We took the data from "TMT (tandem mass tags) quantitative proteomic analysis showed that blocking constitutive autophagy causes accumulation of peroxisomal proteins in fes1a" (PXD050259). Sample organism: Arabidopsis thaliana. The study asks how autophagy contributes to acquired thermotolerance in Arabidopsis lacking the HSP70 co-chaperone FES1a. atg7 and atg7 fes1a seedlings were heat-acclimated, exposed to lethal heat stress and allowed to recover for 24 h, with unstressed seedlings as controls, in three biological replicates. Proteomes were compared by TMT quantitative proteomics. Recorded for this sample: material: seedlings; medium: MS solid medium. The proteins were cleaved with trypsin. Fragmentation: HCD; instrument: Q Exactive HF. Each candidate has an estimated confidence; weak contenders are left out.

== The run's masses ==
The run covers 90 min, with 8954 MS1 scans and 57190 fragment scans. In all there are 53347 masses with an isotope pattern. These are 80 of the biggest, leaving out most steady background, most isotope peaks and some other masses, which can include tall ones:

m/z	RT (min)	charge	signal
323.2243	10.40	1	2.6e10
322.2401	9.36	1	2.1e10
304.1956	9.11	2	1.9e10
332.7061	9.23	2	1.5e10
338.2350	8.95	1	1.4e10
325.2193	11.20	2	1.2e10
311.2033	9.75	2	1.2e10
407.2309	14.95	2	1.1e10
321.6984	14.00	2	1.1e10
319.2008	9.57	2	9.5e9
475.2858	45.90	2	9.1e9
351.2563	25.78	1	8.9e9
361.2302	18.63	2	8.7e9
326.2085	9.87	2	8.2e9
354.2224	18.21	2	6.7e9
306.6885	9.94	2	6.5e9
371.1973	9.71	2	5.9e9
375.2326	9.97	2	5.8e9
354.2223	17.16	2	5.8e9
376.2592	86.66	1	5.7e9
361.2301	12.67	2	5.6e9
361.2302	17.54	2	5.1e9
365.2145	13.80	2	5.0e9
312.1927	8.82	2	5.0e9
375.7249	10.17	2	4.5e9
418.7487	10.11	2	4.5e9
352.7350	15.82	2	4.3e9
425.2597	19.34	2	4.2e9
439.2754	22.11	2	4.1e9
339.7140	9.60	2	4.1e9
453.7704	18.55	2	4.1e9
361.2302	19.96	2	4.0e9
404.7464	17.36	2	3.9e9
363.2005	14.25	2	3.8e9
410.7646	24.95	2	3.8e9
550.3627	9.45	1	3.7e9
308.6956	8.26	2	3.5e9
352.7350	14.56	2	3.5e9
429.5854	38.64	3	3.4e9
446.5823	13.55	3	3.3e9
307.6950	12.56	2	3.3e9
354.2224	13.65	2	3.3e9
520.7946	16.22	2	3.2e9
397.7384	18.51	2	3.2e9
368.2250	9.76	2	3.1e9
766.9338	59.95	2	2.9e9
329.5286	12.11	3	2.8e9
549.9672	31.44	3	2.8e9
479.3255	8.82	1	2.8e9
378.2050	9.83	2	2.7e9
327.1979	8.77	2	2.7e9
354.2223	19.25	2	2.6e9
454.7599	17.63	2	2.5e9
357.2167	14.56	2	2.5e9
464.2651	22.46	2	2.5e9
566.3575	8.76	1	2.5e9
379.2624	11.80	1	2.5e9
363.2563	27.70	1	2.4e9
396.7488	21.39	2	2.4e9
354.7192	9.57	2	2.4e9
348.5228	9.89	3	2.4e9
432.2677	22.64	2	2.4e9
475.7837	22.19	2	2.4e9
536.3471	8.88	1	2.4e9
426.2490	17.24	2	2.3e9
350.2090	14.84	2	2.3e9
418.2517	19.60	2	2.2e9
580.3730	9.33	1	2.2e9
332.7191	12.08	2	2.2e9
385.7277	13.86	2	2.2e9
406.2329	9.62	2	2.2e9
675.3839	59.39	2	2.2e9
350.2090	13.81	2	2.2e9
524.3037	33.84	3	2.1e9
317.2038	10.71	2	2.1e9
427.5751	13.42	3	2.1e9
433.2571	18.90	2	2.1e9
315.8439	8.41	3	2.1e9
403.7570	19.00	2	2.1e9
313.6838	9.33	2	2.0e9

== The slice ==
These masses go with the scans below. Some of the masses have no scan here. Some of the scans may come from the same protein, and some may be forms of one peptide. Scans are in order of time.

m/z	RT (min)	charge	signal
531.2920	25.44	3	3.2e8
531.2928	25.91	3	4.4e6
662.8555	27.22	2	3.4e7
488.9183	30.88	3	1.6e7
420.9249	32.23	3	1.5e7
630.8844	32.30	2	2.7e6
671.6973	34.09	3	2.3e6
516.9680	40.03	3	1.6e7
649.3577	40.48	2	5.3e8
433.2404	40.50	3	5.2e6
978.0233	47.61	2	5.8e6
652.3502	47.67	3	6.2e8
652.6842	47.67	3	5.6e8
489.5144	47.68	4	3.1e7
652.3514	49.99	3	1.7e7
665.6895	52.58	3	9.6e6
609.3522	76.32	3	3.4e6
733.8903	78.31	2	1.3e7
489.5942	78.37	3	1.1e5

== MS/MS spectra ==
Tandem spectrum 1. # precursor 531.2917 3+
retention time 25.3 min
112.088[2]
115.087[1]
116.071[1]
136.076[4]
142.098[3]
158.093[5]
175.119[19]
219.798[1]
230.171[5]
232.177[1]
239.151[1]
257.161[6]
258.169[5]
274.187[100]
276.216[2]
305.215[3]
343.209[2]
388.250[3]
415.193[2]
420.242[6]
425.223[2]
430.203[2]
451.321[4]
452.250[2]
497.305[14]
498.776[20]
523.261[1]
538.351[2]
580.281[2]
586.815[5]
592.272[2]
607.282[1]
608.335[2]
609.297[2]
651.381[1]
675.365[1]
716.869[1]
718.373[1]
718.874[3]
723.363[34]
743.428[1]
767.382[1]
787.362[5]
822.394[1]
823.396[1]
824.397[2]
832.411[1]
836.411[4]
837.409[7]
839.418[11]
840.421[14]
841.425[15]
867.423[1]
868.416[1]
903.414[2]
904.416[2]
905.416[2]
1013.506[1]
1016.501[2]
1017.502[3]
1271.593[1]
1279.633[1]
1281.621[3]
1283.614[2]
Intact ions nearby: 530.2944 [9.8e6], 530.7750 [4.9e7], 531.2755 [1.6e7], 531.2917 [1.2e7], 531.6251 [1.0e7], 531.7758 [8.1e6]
Likeliest peptide: [TMTpro]-DTRGDYEK[TMTpro]
Probability correct: 30%
Labelled peaks: 451.32 [y1] | 743.43 [y3] | 586.82 [y7++] | 420.24 [b1] | 425.22 [b5++] | 841.43 [y4-NH3] | 832.41 [b5-NH3] | 112.09 [R-NH3 immonium] | 136.08 [Y immonium] | 305.22 [whole tag]

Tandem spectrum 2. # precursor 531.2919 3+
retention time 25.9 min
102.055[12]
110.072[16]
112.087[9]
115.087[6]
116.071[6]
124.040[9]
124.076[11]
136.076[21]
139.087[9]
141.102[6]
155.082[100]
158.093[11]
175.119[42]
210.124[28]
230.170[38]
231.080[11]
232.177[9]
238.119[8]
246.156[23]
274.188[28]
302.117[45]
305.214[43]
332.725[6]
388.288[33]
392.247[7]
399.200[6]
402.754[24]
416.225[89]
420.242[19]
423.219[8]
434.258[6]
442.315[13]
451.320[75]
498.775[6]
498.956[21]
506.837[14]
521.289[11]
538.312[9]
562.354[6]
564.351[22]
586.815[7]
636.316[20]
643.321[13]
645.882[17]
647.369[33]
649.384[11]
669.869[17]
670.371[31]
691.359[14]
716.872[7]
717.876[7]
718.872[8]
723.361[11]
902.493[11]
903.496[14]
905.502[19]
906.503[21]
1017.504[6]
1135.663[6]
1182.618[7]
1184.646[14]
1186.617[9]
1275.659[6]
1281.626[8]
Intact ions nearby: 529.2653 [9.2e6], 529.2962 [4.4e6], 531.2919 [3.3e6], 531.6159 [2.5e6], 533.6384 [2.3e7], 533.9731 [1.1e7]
Likeliest peptide: [TMTpro]-DTRGDYEK[TMTpro]
Probability correct: 30%
Labelled peaks: 451.32 [y1] | 586.82 [y7++] | 420.24 [b1] | 521.29 [b2] | 562.35 [y2-H2O] | 416.23 [b5-H2O++] | 392.25 [a1] | 649.38 [a3] | 102.06 [E immonium] | 112.09 [R-NH3 immonium] | 136.08 [Y immonium] | 305.21 [whole tag]

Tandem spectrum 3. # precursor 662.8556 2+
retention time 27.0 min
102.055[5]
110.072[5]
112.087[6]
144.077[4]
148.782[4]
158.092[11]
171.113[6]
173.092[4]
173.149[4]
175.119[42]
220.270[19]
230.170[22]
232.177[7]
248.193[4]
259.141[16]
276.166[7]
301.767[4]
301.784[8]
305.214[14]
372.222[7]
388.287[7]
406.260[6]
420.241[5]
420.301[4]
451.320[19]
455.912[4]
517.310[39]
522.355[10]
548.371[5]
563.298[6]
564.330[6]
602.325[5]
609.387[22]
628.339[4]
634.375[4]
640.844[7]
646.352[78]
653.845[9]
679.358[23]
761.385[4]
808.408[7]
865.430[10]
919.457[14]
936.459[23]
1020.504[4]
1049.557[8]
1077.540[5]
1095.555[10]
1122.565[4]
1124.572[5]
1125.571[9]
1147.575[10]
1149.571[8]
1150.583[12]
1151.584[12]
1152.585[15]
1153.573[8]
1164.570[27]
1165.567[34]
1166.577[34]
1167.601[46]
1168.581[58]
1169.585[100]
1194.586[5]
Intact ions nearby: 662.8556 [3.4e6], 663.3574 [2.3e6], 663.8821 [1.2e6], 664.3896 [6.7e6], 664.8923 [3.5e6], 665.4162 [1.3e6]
Likeliest peptide: [TMTpro]-TGTDEGALTR
Probability correct: 99%
Labelled peaks: 175.12 [y1] | 276.17 [y2] | 517.31 [y5] | 646.35 [y6] | 761.39 [y7] | 919.46 [y9] | 406.26 [b1] | 564.33 [b3] | 679.36 [b4] | 808.41 [b5] | 865.43 [b6] | 936.46 [b7] | 1049.56 [b8] | 1150.58 [b9] | 158.09 [y1-NH3] | 259.14 [y2-NH3] | 372.22 [y3-NH3] | 628.34 [y6-H2O] | 653.85 [precursor-H2O++] | 102.06 [E immonium] | 112.09 [R-NH3 immonium] | 305.21 [whole tag] | 1151.58 [b9 isotope] | 1152.59 [b9 2nd isotope]

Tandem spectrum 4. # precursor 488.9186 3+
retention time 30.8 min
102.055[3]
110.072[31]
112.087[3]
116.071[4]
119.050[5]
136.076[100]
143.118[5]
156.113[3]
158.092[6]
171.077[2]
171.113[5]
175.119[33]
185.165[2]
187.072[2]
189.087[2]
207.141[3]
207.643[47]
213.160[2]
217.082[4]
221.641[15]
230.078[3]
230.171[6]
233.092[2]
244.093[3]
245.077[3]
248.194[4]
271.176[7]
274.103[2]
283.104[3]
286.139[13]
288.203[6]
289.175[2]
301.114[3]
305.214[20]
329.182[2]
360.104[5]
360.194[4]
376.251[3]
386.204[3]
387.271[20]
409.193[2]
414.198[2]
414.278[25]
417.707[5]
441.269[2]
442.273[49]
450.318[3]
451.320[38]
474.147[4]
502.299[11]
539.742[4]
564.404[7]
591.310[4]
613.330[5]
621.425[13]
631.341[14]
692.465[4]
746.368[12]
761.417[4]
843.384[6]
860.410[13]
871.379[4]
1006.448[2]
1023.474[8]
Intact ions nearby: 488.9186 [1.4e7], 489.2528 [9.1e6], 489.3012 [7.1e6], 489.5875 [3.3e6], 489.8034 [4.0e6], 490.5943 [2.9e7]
Likeliest peptide: [TMTpro]-HYNDEDVIR
Probability correct: 99%
Labelled peaks: 175.12 [y1] | 288.20 [y2] | 387.27 [y3] | 502.30 [y4] | 631.34 [y5] | 746.37 [y6] | 860.41 [y7] | 1023.47 [y8] | 442.27 [b1] | 221.64 [b1++] | 360.19 [b3++] | 417.71 [b4++] | 539.74 [b6++] | 158.09 [y1-NH3] | 271.18 [y2-NH3] | 613.33 [y5-H2O] | 843.38 [y7-NH3] | 1006.45 [y8-NH3] | 409.19 [b4-NH3++] | 414.28 [a1] | 185.17 [VI-CO internal] | 213.16 [VI internal] | 217.08 [DE-CO internal] | 230.08 [ND internal] | 245.08 [DE internal] | 360.10 [DED internal] | 474.15 [NDED internal] | 102.06 [E immonium] | 110.07 [H immonium] | 112.09 [R-NH3 immonium] | 136.08 [Y immonium] | 305.21 [whole tag]

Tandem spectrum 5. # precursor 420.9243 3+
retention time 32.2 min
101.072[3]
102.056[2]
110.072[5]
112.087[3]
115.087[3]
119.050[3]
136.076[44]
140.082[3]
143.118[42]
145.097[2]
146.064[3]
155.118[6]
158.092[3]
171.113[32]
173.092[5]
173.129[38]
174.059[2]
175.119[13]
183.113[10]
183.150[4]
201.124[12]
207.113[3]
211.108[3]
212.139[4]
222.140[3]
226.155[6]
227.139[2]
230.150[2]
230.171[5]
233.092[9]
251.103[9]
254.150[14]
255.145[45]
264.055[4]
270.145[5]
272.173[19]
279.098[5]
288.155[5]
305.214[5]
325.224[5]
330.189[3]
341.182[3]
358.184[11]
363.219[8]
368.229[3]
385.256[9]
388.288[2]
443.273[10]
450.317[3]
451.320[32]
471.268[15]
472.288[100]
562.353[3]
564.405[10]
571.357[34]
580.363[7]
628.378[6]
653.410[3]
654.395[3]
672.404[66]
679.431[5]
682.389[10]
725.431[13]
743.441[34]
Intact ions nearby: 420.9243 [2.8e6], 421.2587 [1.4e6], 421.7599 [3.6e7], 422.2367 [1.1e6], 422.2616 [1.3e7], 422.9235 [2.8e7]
Likeliest peptide: RNSIPLEK[TMTpro]
Probability correct: 60%
Labelled peaks: 451.32 [y1] | 580.36 [y2] | 358.18 [b3] | 471.27 [b4] | 562.35 [y2-H2O] | 330.19 [a3] | 443.27 [a4] | 102.06 [E immonium] | 112.09 [R-NH3 immonium] | 305.21 [whole tag]

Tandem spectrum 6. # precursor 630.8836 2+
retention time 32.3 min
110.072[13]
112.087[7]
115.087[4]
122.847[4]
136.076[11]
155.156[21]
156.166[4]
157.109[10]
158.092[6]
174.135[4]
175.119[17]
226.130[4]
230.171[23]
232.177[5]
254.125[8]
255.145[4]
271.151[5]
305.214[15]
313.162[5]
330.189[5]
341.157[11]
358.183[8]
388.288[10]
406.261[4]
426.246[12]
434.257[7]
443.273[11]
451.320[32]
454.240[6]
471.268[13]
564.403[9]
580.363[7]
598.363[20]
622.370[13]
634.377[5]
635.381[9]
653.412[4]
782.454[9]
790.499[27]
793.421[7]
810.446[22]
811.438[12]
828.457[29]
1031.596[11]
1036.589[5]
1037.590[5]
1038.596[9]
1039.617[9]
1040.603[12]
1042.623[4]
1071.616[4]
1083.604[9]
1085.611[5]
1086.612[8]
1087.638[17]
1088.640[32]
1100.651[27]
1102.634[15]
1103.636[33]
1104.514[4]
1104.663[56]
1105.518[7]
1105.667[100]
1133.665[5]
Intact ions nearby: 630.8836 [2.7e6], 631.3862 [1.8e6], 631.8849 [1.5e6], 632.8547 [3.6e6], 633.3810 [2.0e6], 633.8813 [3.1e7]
Likeliest peptide: RNSIPLEK[TMTpro]
Probability correct: 99%
Labelled peaks: 451.32 [y1] | 580.36 [y2] | 790.50 [y4] | 1104.66 [y7] | 271.15 [b2] | 358.18 [b3] | 471.27 [b4] | 810.45 [b7] | 1087.64 [y7-NH3] | 254.13 [b2-NH3] | 341.16 [b3-NH3] | 454.24 [b4-NH3] | 793.42 [b7-NH3] | 330.19 [a3] | 443.27 [a4] | 782.45 [a7] | 622.37 [precursor-NH3++] | 112.09 [R-NH3 immonium] | 305.21 [whole tag]

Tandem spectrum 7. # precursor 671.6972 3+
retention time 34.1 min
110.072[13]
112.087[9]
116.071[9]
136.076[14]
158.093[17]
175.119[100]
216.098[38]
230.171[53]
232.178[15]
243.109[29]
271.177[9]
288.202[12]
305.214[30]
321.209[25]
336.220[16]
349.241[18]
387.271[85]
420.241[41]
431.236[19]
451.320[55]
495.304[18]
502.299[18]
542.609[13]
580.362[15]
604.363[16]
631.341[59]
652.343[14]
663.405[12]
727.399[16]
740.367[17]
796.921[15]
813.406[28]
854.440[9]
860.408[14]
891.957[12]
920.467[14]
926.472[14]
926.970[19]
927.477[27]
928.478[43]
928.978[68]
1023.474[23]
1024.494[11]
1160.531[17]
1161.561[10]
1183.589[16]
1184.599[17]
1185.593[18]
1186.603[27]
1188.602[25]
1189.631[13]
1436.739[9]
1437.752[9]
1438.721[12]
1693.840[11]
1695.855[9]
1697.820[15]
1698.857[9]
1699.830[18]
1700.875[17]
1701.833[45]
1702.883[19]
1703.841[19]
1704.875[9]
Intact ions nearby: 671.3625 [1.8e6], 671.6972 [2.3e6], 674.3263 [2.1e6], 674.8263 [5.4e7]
Likeliest peptide: [TMTpro]-DK[TMTpro]HYNDEDVIR isolated at M+1
Probability correct: 99%
Labelled peaks: 175.12 [y1] | 288.20 [y2] | 387.27 [y3] | 502.30 [y4] | 631.34 [y5] | 860.41 [y7] | 1023.47 [y8] | 1160.53 [y9] | 796.92 [y10++] | 420.24 [b1] | 495.30 [b3++] | 813.41 [b8++] | 158.09 [y1-NH3] | 271.18 [y2-NH3] | 110.07 [H immonium] | 112.09 [R-NH3 immonium] | 136.08 [Y immonium] | 305.21 [whole tag]

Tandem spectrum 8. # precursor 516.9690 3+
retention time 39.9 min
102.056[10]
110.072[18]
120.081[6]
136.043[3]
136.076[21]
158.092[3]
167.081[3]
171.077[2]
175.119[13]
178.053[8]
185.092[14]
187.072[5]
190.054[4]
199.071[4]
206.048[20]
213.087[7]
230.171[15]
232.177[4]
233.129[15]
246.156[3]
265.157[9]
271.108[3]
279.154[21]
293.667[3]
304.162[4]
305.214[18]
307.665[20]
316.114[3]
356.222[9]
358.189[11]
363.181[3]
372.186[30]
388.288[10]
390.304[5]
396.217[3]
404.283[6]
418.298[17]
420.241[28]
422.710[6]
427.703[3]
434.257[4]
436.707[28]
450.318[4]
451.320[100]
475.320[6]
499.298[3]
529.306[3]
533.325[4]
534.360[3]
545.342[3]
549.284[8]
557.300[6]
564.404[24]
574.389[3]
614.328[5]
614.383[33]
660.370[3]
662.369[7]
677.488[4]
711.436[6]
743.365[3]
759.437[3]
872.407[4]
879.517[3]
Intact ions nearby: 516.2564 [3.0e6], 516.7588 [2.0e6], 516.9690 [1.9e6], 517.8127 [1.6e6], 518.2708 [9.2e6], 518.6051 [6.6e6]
Likeliest peptide: [TMTpro]-DHGEEILK[TMTpro]
Probability correct: 99%
Labelled peaks: 451.32 [y1] | 564.40 [y2] | 677.49 [y3] | 420.24 [b1] | 557.30 [b2] | 279.15 [b2++] | 614.33 [b3] | 307.67 [b3++] | 743.37 [b4] | 372.19 [b4++] | 872.41 [b5] | 436.71 [b5++] | 363.18 [b4-H2O++] | 427.70 [b5-H2O++] | 529.31 [a2] | 187.07 [GE internal] | 316.11 [GEE internal] | 102.06 [E immonium] | 110.07 [H immonium] | 305.21 [whole tag]

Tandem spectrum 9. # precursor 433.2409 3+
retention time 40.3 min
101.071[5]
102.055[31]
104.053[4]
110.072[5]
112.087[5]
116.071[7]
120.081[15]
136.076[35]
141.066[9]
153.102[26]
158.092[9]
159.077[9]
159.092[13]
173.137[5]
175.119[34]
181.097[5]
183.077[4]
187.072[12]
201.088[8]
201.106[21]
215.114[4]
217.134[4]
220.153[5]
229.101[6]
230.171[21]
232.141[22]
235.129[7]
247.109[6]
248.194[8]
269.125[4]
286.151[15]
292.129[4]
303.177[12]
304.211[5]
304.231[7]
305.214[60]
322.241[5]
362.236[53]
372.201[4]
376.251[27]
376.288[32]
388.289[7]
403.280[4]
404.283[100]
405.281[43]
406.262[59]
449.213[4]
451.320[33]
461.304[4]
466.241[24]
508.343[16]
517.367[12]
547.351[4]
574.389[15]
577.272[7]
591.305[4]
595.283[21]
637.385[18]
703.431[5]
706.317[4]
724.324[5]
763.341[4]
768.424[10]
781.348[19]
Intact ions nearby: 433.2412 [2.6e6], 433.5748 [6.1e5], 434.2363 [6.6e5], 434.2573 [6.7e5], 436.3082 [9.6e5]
Likeliest peptide: [TMTpro]-VIGEEYQR
Probability correct: 99%
Labelled peaks: 175.12 [y1] | 303.18 [y2] | 466.24 [y3] | 595.28 [y4] | 724.32 [y5] | 781.35 [y6] | 404.28 [b1] | 517.37 [b2] | 574.39 [b3] | 703.43 [b4] | 158.09 [y1-NH3] | 286.15 [y2-NH3] | 449.21 [y3-NH3] | 577.27 [y4-H2O] | 706.32 [y5-H2O] | 763.34 [y6-H2O] | 376.29 [a1] | 101.07 [Q immonium] | 102.06 [E immonium] | 112.09 [R-NH3 immonium] | 136.08 [Y immonium] | 305.21 [whole tag]

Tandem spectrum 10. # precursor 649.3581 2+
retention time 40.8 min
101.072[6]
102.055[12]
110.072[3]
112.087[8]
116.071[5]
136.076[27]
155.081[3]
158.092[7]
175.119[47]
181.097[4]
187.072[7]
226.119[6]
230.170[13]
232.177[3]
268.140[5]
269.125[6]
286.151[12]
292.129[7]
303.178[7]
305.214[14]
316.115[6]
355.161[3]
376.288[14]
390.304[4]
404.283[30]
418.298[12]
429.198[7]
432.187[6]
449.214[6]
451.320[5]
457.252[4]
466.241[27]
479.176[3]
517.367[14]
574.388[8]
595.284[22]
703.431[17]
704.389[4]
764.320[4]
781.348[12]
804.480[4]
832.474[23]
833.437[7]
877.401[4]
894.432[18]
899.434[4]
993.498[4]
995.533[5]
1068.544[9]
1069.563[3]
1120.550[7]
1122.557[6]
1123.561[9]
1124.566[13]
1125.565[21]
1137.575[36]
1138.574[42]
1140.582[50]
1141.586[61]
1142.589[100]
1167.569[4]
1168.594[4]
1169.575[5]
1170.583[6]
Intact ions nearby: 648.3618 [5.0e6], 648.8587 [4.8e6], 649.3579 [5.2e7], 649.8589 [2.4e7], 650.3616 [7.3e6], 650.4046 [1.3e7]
Same neutral mass as scan 9, at another charge and at about the same time. Shared peaks include scan 9's b2, b3, b4, y1, y2, y3, y4 and y6.
Likeliest peptide: [TMTpro]-VIGEEYQR
Probability correct: 99%
Labelled peaks: 175.12 [y1] | 303.18 [y2] | 466.24 [y3] | 595.28 [y4] | 781.35 [y6] | 894.43 [y7] | 404.28 [b1] | 517.37 [b2] | 574.39 [b3] | 703.43 [b4] | 832.47 [b5] | 995.53 [b6] | 158.09 [y1-NH3] | 286.15 [y2-NH3] | 449.21 [y3-NH3] | 764.32 [y6-NH3] | 877.40 [y7-NH3] | 376.29 [a1] | 804.48 [a5] | 316.12 [GEE internal] | 429.20 [IGEE internal] | 479.18 [GEEY internal] | 101.07 [Q immonium] | 102.06 [E immonium] | 112.09 [R-NH3 immonium] | 136.08 [Y immonium] | 305.21 [whole tag]
Another precursor seems to contribute: [TMTpro]-VGGGEEIVGEQQPQGR, charge 3, m/z 648.68; its peaks: 457.25 [y4] | 704.39 [b5] | 833.44 [b6] | 899.43 [y8]

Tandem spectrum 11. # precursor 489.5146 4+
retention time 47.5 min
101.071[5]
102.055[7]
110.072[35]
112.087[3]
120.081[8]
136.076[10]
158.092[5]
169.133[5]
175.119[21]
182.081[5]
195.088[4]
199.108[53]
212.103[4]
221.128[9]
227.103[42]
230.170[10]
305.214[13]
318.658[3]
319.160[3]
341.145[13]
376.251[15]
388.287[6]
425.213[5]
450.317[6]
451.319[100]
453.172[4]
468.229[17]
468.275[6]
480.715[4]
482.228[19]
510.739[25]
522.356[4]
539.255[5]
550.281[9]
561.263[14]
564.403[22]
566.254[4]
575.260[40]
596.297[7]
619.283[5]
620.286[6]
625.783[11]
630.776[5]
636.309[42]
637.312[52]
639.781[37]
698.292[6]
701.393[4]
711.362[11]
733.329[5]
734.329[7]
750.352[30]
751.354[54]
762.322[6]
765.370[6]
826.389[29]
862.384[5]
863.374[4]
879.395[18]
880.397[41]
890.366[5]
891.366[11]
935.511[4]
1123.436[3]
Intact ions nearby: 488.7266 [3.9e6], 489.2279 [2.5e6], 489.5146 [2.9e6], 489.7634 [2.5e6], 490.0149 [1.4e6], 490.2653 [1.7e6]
Relative to scan 8, the neutral mass is about 406.14 Da heavier. The peaks in common include scan 8's y1 and y2. Moved by the same mass, divided by the ion's charge: that scan's b1 to 826.39 (b4 here), b2++ to 482.23 (b5++ here), b3++ to 510.74 (b6++ here), b4++ to 575.26 (b7++ here), b5++ to 639.78 (b8++ here).
Likeliest peptide: [TMTpro]-YQDDHGEEILK[TMTpro]
Probability correct: 99%
Labelled peaks: 451.32 [y1] | 564.40 [y2] | 468.28 [b1] | 711.36 [b3] | 826.39 [b4] | 482.23 [b5++] | 510.74 [b6++] | 575.26 [b7++] | 639.78 [b8++] | 566.25 [b7-H2O++] | 630.78 [b8-H2O++] | 453.17 [HGEE internal] | 101.07 [Q immonium] | 102.06 [E immonium] | 110.07 [H immonium] | 136.08 [Y immonium] | 305.21 [whole tag]

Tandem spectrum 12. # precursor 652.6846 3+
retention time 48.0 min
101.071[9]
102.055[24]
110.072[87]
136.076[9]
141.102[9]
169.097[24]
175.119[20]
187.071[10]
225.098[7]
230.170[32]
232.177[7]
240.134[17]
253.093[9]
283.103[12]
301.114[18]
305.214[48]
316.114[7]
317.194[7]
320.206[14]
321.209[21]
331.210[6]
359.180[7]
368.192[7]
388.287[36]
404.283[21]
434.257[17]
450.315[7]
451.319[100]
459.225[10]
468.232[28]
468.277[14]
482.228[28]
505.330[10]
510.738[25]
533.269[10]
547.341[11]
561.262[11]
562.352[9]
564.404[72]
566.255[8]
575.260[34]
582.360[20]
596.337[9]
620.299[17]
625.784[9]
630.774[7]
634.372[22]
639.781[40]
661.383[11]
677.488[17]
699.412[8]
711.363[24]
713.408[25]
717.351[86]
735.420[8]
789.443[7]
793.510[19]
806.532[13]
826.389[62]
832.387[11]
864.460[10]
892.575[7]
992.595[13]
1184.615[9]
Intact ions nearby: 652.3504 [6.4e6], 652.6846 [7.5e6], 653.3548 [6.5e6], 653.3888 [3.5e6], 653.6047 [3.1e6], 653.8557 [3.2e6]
Likeliest peptide: [TMTpro]-YQDDHGEEILK[TMTpro] isolated at M+1
Probability correct: 99%
Labelled peaks: 451.32 [y1] | 564.40 [y2] | 677.49 [y3] | 806.53 [y4] | 992.60 [y6] | 468.28 [b1] | 596.34 [b2] | 711.36 [b3] | 826.39 [b4] | 482.23 [b5++] | 510.74 [b6++] | 575.26 [b7++] | 639.78 [b8++] | 566.26 [b7-H2O++] | 630.77 [b8-H2O++] | 187.07 [GE internal] | 225.10 [DH-CO internal] | 253.09 [DH internal] | 316.11 [GEE internal] | 101.07 [Q immonium] | 102.06 [E immonium] | 110.07 [H immonium] | 136.08 [Y immonium] | 305.21 [whole tag]

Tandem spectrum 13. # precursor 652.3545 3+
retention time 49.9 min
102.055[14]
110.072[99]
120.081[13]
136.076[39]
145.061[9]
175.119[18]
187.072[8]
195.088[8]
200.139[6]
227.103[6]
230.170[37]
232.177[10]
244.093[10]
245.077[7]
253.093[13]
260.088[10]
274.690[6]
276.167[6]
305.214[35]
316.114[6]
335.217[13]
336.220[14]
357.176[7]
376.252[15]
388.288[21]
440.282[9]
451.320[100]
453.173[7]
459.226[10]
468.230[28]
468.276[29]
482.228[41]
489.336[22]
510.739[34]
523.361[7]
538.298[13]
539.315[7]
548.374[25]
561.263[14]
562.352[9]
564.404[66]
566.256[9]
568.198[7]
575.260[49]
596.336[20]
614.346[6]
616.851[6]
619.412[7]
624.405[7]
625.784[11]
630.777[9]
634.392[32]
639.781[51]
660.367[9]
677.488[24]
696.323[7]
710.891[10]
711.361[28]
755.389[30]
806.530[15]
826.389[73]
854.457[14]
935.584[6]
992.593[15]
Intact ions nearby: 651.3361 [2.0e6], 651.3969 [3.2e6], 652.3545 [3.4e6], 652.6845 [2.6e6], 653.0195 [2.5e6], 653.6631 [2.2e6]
The same neutral mass as scan 11, in a different charge state, but 2 min later. Shared peaks include scan 11's b3, b4, b5++, b6++, b7++, b8++, y1 and y2.
Likeliest peptide: [TMTpro]-YQDDHGEEILK[TMTpro]
Probability correct: 90%
Labelled peaks: 451.32 [y1] | 564.40 [y2] | 677.49 [y3] | 806.53 [y4] | 992.59 [y6] | 468.28 [b1] | 596.34 [b2] | 711.36 [b3] | 826.39 [b4] | 482.23 [b5++] | 510.74 [b6++] | 575.26 [b7++] | 639.78 [b8++] | 696.32 [b9++] | 566.26 [b7-H2O++] | 630.78 [b8-H2O++] | 440.28 [a1] | 187.07 [GE internal] | 195.09 [HG internal] | 244.09 [QD internal] | 253.09 [DH internal] | 316.11 [GEE internal] | 453.17 [HGEE internal] | 102.06 [E immonium] | 110.07 [H immonium] | 136.08 [Y immonium] | 305.21 [whole tag]

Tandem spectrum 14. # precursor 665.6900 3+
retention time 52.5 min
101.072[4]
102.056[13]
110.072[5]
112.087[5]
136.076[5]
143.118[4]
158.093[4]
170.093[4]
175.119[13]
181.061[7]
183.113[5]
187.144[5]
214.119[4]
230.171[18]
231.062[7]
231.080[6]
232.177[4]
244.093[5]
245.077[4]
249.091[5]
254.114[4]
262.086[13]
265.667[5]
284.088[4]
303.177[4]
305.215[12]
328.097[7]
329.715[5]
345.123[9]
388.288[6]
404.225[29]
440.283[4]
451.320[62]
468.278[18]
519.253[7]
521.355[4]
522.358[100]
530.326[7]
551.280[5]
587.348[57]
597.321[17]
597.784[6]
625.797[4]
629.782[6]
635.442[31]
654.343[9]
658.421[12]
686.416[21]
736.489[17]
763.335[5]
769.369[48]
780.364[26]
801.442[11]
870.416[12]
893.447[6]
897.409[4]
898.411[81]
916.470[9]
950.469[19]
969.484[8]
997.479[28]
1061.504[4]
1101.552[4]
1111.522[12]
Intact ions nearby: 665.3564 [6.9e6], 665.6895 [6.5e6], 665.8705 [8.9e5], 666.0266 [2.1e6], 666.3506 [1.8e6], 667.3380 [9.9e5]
Likeliest peptide: [TMTpro]-YEGDEVNM[Oxidation]TLAK[TMTpro] isolated at M+1
Probability correct: 99%
Labelled peaks: 451.32 [y1] | 522.36 [y2] | 635.44 [y3] | 736.49 [y4] | 468.28 [b1] | 597.32 [b2] | 654.34 [b3] | 769.37 [b4] | 898.41 [b5] | 997.48 [b6] | 1111.52 [b7] | 440.28 [a1] | 870.42 [a5] | 969.48 [a6] | 214.12 [VN internal] | 231.08 [M[Oxidation]T-H2O internal] | 245.08 [DE internal] | 249.09 [M[Oxidation]T internal] | 262.09 [NM[Oxidation] internal] | 102.06 [E immonium] | 136.08 [Y immonium] | 305.22 [whole tag]

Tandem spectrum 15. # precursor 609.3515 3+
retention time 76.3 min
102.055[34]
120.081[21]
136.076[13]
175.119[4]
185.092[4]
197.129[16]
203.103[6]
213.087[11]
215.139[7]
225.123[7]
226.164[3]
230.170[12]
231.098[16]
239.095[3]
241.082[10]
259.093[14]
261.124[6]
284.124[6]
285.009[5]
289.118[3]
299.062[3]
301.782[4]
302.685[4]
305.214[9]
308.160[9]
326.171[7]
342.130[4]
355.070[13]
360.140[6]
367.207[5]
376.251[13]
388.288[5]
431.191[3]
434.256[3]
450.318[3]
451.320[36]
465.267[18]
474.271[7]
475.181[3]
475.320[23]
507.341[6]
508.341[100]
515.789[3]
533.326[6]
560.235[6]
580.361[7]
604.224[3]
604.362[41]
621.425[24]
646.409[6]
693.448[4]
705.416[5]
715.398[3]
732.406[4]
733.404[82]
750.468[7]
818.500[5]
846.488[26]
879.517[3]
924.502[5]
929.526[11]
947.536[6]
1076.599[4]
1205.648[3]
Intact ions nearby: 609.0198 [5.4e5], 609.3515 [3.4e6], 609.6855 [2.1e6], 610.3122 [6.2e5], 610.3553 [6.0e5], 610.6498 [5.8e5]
Likeliest peptide: [TMTpro]-AVEELTEELGK[TMTpro]
Probability correct: 99%
Labelled peaks: 451.32 [y1] | 226.16 [y1++] | 508.34 [y2] | 621.43 [y3] | 750.47 [y4] | 879.52 [y5] | 376.25 [b1] | 475.32 [b2] | 604.36 [b3] | 733.40 [b4] | 846.49 [b5] | 947.54 [b6] | 1205.65 [y8-NH3] | 715.40 [b4-H2O] | 929.53 [b6-H2O] | 197.13 [LT-H2O internal] | 203.10 [TE-CO internal] | 213.09 [TE-H2O internal] | 215.14 [LT internal] | 231.10 [TE internal] | 241.08 [EE-H2O internal] | 259.09 [EE internal] | 342.13 [TEE-H2O internal] | 360.14 [TEE internal] | 102.06 [E immonium] | 305.21 [whole tag]

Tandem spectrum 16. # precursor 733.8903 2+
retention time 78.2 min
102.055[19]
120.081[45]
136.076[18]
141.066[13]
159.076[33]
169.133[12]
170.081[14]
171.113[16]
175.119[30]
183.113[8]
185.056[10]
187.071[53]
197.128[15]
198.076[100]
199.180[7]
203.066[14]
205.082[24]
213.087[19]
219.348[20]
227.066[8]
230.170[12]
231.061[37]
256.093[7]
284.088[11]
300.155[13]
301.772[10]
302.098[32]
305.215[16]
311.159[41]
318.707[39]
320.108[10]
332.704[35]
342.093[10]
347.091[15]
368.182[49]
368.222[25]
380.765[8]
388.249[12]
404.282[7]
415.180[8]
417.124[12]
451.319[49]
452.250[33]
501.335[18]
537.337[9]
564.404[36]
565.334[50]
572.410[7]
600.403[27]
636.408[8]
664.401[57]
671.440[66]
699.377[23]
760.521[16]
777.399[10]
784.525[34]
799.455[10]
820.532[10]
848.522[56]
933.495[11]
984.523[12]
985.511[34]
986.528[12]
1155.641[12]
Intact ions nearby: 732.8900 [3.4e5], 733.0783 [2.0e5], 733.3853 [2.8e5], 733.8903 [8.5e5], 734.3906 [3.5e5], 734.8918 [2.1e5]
Likeliest peptide: [TMTpro]-M[Oxidation]LVALLGEDDA
Probability correct: 99%
Labelled peaks: 205.08 [y2] | 320.11 [y3] | 452.25 [b1] | 565.33 [b2] | 664.40 [b3] | 848.52 [b5] | 187.07 [y2-H2O] | 302.10 [y3-H2O] | 501.34 [b2-CH4SO] | 600.40 [b3-CH4SO] | 671.44 [b4-CH4SO] | 784.53 [b5-CH4SO] | 537.34 [a2] | 636.41 [a3] | 820.53 [a5] | 300.16 [LGE internal] | 415.18 [LGED internal] | 417.12 [GEDD internal] | 102.06 [E immonium] | 305.22 [whole tag]

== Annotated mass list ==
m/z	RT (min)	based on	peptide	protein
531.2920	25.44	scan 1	[TMTpro]-DTRGDYEK[TMTpro] (only a guess)	ANN1, if the peptide is right
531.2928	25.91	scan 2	[TMTpro]-DTRGDYEK[TMTpro] (only a guess)	ANN1, if the peptide is right
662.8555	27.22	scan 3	[TMTpro]-TGTDEGALTR	ANN1
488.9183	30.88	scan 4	[TMTpro]-HYNDEDVIR	ANN1
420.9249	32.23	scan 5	RNSIPLEK[TMTpro] (uncertain)	ANN1, if the peptide is right
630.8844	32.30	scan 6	RNSIPLEK[TMTpro]	ANN1
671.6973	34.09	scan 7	[TMTpro]-DK[TMTpro]HYNDEDVIR isolated at M+1	ANN1
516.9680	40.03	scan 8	[TMTpro]-DHGEEILK[TMTpro]	ANN1
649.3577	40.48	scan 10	[TMTpro]-VIGEEYQR	ANN1
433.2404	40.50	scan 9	[TMTpro]-VIGEEYQR	ANN1
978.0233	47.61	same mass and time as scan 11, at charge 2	[TMTpro]-YQDDHGEEILK[TMTpro]	ANN1
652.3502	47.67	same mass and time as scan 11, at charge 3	[TMTpro]-YQDDHGEEILK[TMTpro]	ANN1
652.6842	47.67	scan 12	[TMTpro]-YQDDHGEEILK[TMTpro] isolated at M+1	ANN1
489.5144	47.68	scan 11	[TMTpro]-YQDDHGEEILK[TMTpro]	ANN1
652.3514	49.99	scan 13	[TMTpro]-YQDDHGEEILK[TMTpro]	ANN1
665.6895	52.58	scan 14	[TMTpro]-YEGDEVNM[Oxidation]TLAK[TMTpro] isolated at M+1	ANN1
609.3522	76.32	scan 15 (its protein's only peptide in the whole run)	[TMTpro]-AVEELTEELGK[TMTpro]	MAP70.3 (or a close relative) (rests on one peptide)
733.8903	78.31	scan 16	[TMTpro]-M[Oxidation]LVALLGEDDA	ANN1
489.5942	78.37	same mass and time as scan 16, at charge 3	[TMTpro]-M[Oxidation]LVALLGEDDA	ANN1

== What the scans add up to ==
- Scans 3, 4, 6, 7, 8, 9, 10, 11, 12, 13, 14 and 16: 9 peptides of Annexin D1 (ANN1, Q9SYT0). These scans cover residues 158-169, 181-191, 208-218, 258-267, 279-294 and 307-317 of its 317 residues. Scans 1, 2 and 5 may belong here too.